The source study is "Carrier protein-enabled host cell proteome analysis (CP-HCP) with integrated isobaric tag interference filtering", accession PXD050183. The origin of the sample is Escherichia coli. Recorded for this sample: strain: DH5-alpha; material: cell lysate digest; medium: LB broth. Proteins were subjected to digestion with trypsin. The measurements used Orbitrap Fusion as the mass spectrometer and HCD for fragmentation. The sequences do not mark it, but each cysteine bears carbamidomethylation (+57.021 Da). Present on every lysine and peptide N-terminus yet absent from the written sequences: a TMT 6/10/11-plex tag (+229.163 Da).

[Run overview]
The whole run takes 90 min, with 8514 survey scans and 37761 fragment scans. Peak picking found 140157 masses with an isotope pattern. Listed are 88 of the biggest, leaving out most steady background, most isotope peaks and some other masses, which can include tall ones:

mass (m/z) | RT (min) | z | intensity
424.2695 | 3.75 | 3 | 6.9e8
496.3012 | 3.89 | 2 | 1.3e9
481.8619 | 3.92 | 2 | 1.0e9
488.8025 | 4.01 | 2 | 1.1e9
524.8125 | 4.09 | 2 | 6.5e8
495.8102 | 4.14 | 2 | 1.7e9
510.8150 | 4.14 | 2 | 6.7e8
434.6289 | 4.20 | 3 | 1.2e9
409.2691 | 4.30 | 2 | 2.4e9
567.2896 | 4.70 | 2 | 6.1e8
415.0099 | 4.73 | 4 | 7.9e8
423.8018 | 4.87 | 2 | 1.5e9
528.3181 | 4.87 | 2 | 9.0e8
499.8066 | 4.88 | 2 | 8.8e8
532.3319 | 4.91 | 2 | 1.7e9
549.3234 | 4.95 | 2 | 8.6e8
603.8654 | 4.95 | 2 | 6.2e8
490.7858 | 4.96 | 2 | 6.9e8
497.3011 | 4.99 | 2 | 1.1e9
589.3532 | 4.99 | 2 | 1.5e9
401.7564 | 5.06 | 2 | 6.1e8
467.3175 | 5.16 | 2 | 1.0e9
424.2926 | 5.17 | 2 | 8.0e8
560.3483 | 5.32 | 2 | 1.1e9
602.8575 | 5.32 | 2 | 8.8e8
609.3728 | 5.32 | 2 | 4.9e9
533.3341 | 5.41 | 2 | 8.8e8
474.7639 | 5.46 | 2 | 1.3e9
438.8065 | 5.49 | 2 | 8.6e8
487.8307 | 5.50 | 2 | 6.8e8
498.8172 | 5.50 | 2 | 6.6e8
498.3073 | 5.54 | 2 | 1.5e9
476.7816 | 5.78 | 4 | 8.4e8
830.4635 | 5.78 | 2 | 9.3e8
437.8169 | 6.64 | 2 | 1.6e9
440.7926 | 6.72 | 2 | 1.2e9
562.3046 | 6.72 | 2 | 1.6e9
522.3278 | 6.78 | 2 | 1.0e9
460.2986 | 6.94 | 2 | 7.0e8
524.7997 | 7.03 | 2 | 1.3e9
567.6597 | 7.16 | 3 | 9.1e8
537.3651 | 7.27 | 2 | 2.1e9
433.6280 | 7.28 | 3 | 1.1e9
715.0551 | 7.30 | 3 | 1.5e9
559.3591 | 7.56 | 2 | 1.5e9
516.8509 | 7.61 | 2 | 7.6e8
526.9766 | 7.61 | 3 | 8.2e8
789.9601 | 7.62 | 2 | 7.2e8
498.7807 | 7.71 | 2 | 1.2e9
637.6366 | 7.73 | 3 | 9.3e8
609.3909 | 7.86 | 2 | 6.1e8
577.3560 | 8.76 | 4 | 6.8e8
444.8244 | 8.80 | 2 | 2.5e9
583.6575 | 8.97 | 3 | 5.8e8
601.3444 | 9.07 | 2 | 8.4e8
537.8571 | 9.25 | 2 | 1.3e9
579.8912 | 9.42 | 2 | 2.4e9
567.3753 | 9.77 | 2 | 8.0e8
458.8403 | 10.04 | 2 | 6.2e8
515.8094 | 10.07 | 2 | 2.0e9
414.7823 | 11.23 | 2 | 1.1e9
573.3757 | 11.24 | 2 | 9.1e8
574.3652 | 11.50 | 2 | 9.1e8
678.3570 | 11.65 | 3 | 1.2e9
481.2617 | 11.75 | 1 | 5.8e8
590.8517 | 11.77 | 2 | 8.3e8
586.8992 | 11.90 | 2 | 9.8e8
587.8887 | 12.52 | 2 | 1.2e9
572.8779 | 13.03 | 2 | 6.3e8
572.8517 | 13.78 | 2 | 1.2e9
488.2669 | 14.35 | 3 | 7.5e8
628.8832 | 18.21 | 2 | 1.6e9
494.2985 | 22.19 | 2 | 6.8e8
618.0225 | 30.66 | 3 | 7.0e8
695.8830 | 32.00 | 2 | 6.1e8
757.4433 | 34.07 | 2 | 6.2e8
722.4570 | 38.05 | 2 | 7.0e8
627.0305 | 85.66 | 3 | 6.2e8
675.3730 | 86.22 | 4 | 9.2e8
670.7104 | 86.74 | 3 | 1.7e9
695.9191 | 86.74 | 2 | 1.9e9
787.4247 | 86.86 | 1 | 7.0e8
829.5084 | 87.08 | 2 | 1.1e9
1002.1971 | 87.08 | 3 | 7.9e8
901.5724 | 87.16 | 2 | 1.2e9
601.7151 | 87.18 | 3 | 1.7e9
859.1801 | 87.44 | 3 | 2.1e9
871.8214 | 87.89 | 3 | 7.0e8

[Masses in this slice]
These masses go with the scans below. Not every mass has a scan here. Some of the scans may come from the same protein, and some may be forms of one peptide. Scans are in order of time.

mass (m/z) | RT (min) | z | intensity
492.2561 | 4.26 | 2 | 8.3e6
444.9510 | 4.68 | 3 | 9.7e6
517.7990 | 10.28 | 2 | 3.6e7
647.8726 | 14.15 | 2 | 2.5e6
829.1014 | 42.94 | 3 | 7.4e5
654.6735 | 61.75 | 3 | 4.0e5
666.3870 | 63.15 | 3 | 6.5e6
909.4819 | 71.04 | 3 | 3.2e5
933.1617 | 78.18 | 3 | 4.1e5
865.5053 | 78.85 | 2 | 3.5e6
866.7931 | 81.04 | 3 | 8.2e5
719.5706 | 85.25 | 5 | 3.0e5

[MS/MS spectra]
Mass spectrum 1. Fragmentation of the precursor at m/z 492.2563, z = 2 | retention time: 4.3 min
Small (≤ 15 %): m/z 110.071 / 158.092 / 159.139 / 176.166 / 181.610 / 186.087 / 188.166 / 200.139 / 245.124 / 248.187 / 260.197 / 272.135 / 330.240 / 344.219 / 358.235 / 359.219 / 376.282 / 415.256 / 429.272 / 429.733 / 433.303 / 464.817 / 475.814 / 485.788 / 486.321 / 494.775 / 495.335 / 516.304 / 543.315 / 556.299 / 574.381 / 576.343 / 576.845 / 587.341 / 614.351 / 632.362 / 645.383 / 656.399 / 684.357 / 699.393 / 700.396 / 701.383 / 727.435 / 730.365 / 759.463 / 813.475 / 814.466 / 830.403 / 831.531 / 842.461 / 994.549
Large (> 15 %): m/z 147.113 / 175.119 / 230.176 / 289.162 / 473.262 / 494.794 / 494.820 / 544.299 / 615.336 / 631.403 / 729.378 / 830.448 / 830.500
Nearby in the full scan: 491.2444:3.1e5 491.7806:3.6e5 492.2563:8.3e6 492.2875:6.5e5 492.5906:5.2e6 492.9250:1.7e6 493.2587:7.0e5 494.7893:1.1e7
Peak assignments: nothing assigned
Peptide matches: not identified

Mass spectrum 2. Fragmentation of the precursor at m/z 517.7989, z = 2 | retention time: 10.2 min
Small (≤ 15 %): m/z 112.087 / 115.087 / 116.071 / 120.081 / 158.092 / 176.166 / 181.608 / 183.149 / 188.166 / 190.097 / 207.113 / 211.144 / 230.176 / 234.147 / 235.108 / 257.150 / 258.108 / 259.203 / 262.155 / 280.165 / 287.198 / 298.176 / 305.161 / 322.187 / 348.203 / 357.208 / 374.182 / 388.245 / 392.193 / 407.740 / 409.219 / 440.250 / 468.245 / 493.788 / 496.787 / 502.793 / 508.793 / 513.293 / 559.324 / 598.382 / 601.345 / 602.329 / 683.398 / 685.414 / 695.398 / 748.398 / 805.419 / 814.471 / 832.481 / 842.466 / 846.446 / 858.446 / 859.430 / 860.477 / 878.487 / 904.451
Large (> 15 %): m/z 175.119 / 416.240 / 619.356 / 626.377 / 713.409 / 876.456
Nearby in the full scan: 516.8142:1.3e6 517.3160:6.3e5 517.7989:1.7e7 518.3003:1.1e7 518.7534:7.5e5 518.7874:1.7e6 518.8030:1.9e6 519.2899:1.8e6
Peak assignments:
175.12 → y1 +R
322.19 → y2 +F
409.22 → y3 +S
619.36 → y5 +PL
748.40 → y6 +E
416.24 → b2 +GE
513.29 → b3 +P
626.38 → b4 +L
713.41 → b5 +S
860.48 → b6 +F
158.09 → y1-NH3
305.16 → y2-NH3
392.19 → y3-NH3
601.35 → y5-H2O
602.33 → y5-NH3
695.40 → b5-H2O
842.47 → b6-H2O
388.25 → a2
598.38 → a4
685.41 → a5
832.48 → a6
508.79 → precursor-H2O++
183.15 → int. PL-CO
207.11 → int. SF-CO
211.14 → int. PL
235.11 → int. SF
280.17 → int. PLS-H2O
298.18 → int. PLS
112.09 → imm(R-NH3)
120.08 → imm(F)
Peptide matches:
1) GEPLSFR - confident, 99%
Source protein: FKBP-type peptidyl-prolyl cis-trans isomerase FkpA (fkpA, P65765)

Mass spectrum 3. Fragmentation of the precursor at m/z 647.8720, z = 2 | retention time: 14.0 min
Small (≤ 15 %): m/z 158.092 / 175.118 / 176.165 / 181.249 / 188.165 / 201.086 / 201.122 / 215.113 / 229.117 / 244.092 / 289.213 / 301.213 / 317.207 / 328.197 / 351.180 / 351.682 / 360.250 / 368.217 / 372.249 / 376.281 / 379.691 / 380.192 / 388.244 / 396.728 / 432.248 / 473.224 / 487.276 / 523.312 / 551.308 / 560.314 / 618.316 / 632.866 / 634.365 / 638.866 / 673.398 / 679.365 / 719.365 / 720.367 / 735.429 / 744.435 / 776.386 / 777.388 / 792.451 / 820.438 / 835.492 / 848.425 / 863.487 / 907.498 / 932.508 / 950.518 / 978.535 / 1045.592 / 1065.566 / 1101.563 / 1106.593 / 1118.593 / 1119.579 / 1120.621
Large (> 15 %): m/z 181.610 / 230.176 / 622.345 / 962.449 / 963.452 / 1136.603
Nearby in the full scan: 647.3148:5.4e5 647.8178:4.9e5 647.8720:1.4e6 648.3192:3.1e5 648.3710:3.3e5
Peak assignments:
175.12 → y1 +R
560.31 → y6
673.40 → y7 +L
744.44 → y8 +A
907.50 → y9 +Y
978.54 → y10 +A
317.21 → b1 +S
388.24 → b2 +A
551.31 → b3 +Y
622.35 → b4 +A
735.43 → b5 +L
792.45 → b6 +G
863.49 → b7 +A
950.52 → b8 +S
1120.62 → b10 +LG
158.09 → y1-NH3
215.11 → y2-NH3
328.20 → y3-NH3
932.51 → b8-H2O
1045.59 → b9-H2O
289.21 → a1
360.25 → a2
523.31 → a3
835.49 → a7
638.87 → precursor-H2O++
Peptide matches:
1) SAYALGASLGR - confident, 99%
Source protein: FKBP-type peptidyl-prolyl cis-trans isomerase FkpA (fkpA, P65765)

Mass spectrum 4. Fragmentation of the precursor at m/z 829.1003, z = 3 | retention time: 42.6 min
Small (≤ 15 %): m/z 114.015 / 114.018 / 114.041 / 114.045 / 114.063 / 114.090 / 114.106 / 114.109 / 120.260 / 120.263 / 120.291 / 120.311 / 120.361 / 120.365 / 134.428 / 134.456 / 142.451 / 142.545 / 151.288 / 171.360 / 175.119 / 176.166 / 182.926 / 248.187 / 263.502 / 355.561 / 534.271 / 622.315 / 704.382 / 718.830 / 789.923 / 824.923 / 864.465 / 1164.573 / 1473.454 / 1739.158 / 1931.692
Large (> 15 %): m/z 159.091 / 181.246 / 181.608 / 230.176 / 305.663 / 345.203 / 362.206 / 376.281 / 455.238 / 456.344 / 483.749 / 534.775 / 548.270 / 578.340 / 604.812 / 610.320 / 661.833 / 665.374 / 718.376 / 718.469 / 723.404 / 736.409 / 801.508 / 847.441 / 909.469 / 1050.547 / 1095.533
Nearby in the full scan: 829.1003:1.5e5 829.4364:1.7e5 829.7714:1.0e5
Peak assignments:
376.28 → y1 +K
578.34 → y3 +SD
665.37 → y4 +S
736.41 → y5 +A
864.47 → y6 +Q
1050.55 → y7 +W
345.20 → b1 +D
610.32 → b3 +QH
305.66 → b3++
723.40 → b4 +I
362.21 → b4++
909.47 → b6 +AD
455.24 → b6++
483.75 → b7++ +G
1095.53 → b8 +E
548.27 → b8++
604.81 → b9++ +L
661.83 → b10++ +N
718.38 → b11++ +L
847.44 → y6-NH3
159.09 → imm(W)
Peptide matches:
1) DQHIADGELNLWQASSDK - confident, 99%
Source protein: L-glyceraldehyde 3-phosphate reductase (gpr, Q46851)

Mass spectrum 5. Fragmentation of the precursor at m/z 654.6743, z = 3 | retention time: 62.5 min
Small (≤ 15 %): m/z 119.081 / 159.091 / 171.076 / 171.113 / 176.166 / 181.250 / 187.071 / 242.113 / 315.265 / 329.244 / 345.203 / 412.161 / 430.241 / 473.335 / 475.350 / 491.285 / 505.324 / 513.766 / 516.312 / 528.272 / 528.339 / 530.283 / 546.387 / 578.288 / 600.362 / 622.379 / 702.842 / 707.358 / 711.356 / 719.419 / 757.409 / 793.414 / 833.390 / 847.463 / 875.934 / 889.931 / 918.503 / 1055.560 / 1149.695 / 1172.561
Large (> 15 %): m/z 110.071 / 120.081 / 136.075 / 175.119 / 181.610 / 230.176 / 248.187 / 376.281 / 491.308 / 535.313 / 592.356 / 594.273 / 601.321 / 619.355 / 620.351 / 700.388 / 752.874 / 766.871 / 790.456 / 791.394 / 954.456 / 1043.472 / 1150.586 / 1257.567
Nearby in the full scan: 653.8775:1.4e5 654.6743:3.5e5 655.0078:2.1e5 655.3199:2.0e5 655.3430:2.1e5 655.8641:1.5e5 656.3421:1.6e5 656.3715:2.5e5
Peak assignments:
376.28 → y1 +K
491.31 → y2 +D
620.35 → y3 +E
719.42 → y4 +V
790.46 → y5 +A
491.29 → b2 +FN
791.39 → b5 +QGD
954.46 → b6 +Y
1172.56 → b8 +FA
120.08 → imm(F)
136.08 → imm(Y)
Peptide matches:
1) FNQGDYFAAVEDK - confident, 99%
Source protein: Glycogen phosphorylase (glgP, P0AC86)

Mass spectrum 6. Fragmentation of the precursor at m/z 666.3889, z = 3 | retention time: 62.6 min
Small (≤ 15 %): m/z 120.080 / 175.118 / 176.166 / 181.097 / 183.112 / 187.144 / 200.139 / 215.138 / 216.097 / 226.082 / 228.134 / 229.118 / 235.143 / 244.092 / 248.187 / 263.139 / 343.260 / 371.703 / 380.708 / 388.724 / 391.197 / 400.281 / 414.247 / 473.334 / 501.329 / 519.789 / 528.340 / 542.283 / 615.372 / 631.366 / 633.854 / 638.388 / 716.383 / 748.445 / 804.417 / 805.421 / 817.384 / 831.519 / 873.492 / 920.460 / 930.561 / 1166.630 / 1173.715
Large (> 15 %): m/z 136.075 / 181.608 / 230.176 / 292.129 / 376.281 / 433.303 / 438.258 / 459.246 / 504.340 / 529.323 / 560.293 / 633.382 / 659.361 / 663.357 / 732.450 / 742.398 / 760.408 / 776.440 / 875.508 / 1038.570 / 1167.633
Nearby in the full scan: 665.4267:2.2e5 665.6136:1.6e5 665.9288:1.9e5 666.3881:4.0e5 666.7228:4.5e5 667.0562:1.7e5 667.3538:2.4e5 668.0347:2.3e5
Peak assignments:
376.28 → y1 +K
433.30 → y2 +G
504.34 → y3 +A
633.38 → y4 +E
732.45 → y5 +V
831.52 → y6 +V
663.36 → b5
776.44 → b6 +L
875.51 → b7 +V
1038.57 → b8 +Y
1166.63 → b9 +Q
615.37 → y4-H2O
748.45 → a6
200.14 → int. QV-CO
228.13 → int. QV
229.12 → int. VE
235.14 → int. VY-CO
263.14 → int. VY
292.13 → int. YQ
391.20 → int. VYQ
136.08 → imm(Y)
1167.63 → b9 isotope
Peptide matches:
1) TSSTGLVYQVVEAGK - confident, 99%
Source protein: FKBP-type peptidyl-prolyl cis-trans isomerase FkpA (fkpA, P65765)

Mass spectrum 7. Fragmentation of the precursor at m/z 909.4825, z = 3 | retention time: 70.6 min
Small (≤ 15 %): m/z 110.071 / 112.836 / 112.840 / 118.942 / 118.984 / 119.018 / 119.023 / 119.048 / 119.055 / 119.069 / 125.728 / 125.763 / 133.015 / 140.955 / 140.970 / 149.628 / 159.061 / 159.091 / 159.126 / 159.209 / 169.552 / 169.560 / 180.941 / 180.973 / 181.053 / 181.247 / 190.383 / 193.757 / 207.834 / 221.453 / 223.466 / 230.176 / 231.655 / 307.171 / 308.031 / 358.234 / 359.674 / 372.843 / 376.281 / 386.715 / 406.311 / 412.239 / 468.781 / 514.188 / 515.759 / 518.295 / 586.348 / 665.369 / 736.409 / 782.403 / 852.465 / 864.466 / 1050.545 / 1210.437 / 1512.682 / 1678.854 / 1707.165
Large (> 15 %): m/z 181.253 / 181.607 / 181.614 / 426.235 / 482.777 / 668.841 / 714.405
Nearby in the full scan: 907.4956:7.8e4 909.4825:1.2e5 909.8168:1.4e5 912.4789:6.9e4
Compared with scan 4, the neutral mass is about 241.15 Da heavier. The peaks in common include scan 4's y1, y4, y5, y6 and y7. Shifted by that mass, divided by the ion's charge: that scan's b1 to 586.35 (b3 here), b3++ to 426.24 (b5++ here), b4++ to 482.78 (b6++ here), b8++ to 668.84 (b10++ here), b10++ to 782.40 (b12++ here).
Peak assignments:
376.28 → y1 +K
665.37 → y4 +SSD
736.41 → y5 +A
864.47 → y6 +Q
1050.55 → y7 +W
358.23 → b1 +Q
586.35 → b3 +ID
714.41 → b4 +Q
426.24 → b5++ +H
482.78 → b6++ +I
518.30 → b7++ +A
668.84 → b10++ +DGE
782.40 → b12++ +LN
110.07 → imm(H)
159.09 → imm(W)
Peptide matches:
1) QIDQHIADGELNLWQASSDK - confident, 99%
Source protein: L-glyceraldehyde 3-phosphate reductase (gpr, Q46851)

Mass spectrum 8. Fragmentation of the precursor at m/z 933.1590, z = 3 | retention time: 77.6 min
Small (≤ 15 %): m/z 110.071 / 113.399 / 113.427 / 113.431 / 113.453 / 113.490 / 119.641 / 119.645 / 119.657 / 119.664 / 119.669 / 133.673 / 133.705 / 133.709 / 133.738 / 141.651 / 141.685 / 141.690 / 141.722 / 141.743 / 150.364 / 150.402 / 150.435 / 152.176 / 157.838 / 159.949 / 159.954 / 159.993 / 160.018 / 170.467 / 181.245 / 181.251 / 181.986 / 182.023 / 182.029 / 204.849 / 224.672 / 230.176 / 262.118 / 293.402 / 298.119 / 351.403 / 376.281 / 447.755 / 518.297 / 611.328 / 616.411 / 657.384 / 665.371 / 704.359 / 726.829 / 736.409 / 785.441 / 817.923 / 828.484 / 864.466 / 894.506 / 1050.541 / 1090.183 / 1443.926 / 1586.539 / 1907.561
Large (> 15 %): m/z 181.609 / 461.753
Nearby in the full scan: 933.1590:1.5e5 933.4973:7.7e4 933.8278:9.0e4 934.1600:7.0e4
Compared with scan 7, this peptide measures about 71.03 Da heavier. The peaks in common include scan 7's y1, y4, y5, y6 and y7. Moved by the same mass, divided by the ion's charge: scan 7's b3 to 657.38 (b4 here), b4 to 785.44 (b5 here), b5++ to 461.75 (b6++ here), b6++ to 518.30 (b7++ here), b10++ to 704.36 (b11++ here).
Peak assignments:
376.28 → y1 +K
665.37 → y4 +SSD
736.41 → y5 +A
864.47 → y6 +Q
1050.54 → y7 +W
657.38 → b4
785.44 → b5 +Q
461.75 → b6++ +H
518.30 → b7++ +I
611.33 → b9++ +AD
704.36 → b11++ +GE
817.92 → b13++ +LN
110.07 → imm(H)
Peptide matches:
1) AQIDQHIADGELNLWQASSDK - confident, 99%
Source protein: L-glyceraldehyde 3-phosphate reductase (gpr, Q46851)

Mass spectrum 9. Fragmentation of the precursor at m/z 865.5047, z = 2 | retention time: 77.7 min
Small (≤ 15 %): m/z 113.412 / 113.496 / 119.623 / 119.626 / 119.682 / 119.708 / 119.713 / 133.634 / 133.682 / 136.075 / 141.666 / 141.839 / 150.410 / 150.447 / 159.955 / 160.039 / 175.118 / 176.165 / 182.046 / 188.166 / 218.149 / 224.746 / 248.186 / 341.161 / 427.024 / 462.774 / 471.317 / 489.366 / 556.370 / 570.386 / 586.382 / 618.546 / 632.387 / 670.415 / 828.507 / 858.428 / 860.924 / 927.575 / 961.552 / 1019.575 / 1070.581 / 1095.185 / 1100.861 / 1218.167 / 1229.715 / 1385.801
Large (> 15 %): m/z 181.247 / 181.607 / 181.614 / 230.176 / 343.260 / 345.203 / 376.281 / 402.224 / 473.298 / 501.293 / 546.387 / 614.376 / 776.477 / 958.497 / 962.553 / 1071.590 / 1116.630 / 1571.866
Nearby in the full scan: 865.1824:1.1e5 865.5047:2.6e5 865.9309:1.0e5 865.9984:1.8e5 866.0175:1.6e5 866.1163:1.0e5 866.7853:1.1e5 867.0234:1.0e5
Peak assignments:
376.28 → y1 +K
489.37 → y2 +L
546.39 → y3 +G
776.48 → y5 +TE
962.55 → y6 +W
1019.58 → y7 +G
1116.63 → y8 +P
1229.72 → y9 +I
1385.80 → y11 +GV
345.20 → b1 +D
402.22 → b2 +G
501.29 → b3 +V
614.38 → b4 +I
473.30 → a3
586.38 → a4
341.16 → int. PGW
Peptide matches:
1) DGVIPGWTEGLK - confident, 99%
Source protein: FKBP-type peptidyl-prolyl cis-trans isomerase FkpA (fkpA, P65765)

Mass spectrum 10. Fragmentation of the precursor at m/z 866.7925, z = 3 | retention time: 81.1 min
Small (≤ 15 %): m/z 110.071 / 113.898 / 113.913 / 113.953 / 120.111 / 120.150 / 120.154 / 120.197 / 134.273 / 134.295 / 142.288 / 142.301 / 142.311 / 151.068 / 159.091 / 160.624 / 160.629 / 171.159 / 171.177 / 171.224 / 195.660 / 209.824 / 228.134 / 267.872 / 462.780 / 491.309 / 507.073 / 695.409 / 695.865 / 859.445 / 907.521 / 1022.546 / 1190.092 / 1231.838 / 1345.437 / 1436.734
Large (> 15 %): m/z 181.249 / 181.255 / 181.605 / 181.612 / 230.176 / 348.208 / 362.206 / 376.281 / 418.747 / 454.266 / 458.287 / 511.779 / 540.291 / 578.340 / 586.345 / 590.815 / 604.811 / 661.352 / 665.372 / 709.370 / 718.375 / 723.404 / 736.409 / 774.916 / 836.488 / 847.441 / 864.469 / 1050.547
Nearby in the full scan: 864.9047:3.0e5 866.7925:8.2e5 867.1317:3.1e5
Compared with scan 4, the neutral mass is about 113.08 Da heavier. Recurring here: scan 4's y1, y3, y4, y5, y6 and y7. Moved by the same mass, divided by the ion's charge: that scan's b1 to 458.29 (b2 here), b3 to 723.40 (b4 here), b3++ to 362.21 (b4++ here), b4 to 836.49 (b5 here), b4++ to 418.75 (b5++ here).
Peak assignments:
376.28 → y1 +K
491.31 → y2 +D
578.34 → y3 +S
665.37 → y4 +S
736.41 → y5 +A
864.47 → y6 +Q
1050.55 → y7 +W
458.29 → b2 +ID
586.35 → b3 +Q
723.40 → b4 +H
362.21 → b4++
836.49 → b5 +I
418.75 → b5++
907.52 → b6 +A
454.27 → b6++
1022.55 → b7 +D
511.78 → b7++
540.29 → b8++ +G
604.81 → b9++ +E
661.35 → b10++ +L
718.38 → b11++ +N
774.92 → b12++ +L
847.44 → y6-NH3
709.37 → b11-H2O++
859.45 → b13-NH3++
695.41 → a4
228.13 → int. LN
110.07 → imm(H)
159.09 → imm(W)
Peptide matches:
1) IDQHIADGELNLWQASSDK - confident, 99%
Source protein: L-glyceraldehyde 3-phosphate reductase (gpr, Q46851)

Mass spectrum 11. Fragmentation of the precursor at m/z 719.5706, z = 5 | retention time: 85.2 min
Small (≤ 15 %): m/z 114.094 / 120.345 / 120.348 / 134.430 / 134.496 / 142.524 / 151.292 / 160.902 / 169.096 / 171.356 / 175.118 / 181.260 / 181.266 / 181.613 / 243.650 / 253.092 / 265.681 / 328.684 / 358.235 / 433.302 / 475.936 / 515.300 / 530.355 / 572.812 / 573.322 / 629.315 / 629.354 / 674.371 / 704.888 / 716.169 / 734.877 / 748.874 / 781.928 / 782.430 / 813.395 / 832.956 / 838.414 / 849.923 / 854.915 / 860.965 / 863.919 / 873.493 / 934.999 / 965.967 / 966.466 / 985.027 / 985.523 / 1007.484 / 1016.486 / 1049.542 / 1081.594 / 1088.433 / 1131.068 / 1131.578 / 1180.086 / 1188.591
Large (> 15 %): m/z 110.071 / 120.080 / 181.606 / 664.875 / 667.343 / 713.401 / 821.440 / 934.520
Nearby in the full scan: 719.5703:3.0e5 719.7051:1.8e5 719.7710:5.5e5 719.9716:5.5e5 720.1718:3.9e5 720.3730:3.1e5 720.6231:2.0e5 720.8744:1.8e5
Peak assignments:
175.12 → y1 +R
873.49 → y8
515.30 → y9++ +R
572.81 → y10++ +D
629.35 → y11++ +L
664.88 → y12++ +A
713.40 → y13++ +P
475.94 → y13+++
781.93 → y14++ +H
860.97 → y16++ +GT
985.03 → y18++ +TF
1049.54 → y19++ +E
1131.07 → y20++ +Y
1188.59 → y21++ +D
838.41 → y22+++ +H
358.24 → b1 +Q
573.32 → b3 +QS
674.37 → b4 +T
821.44 → b5 +F
934.52 → b6 +L
1081.59 → b7 +F
667.34 → b9++ +HD
748.87 → b10++ +Y
813.40 → b11++ +E
863.92 → b12++ +T
965.97 → b14++ +FG
1016.49 → b15++ +T
704.89 → y13-NH3++
1180.09 → y21-NH3++
854.92 → b12-H2O++
1007.48 → b15-H2O++
716.17 → precursor-NH3^5
169.10 → int. PA
253.09 → int. HD
110.07 → imm(H)
120.08 → imm(F)
782.43 → y14++ isotope
966.47 → b14++ isotope
1131.58 → y20++ isotope
Peptide matches:
1) QQSTFLFHDYETFGTHPALDRPAQFAAIR - confident, 99%
Source protein: Exodeoxyribonuclease I (sbcB, P04995)

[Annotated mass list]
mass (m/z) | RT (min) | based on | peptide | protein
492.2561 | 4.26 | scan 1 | unknown | -
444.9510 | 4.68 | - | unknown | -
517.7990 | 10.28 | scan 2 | GEPLSFR | fkpA
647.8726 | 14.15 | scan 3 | SAYALGASLGR | fkpA
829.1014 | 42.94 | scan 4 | DQHIADGELNLWQASSDK | gpr
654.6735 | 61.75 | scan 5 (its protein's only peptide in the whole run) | FNQGDYFAAVEDK | glgP (rests on one peptide)
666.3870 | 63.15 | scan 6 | TSSTGLVYQVVEAGK | fkpA
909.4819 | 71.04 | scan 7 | QIDQHIADGELNLWQASSDK | gpr
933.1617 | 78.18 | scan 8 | AQIDQHIADGELNLWQASSDK | gpr
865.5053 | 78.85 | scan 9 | DGVIPGWTEGLK | fkpA
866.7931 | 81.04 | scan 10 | IDQHIADGELNLWQASSDK | gpr
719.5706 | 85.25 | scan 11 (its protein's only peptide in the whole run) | QQSTFLFHDYETFGTHPALDRPAQFAAIR | sbcB (rests on one peptide)

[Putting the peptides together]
- Scans 2, 3, 6 and 9: 4 peptides of FKBP-type peptidyl-prolyl cis-trans isomerase FkpA (fkpA, P65765). These scans cover residues 48-58, 143-157, 188-194 and 196-207 of its 270 residues.
- Scans 4, 7, 8 and 10: 4 peptides of L-glyceraldehyde 3-phosphate reductase (gpr, Q46851). These scans cover residues 326-346 of its 346 residues.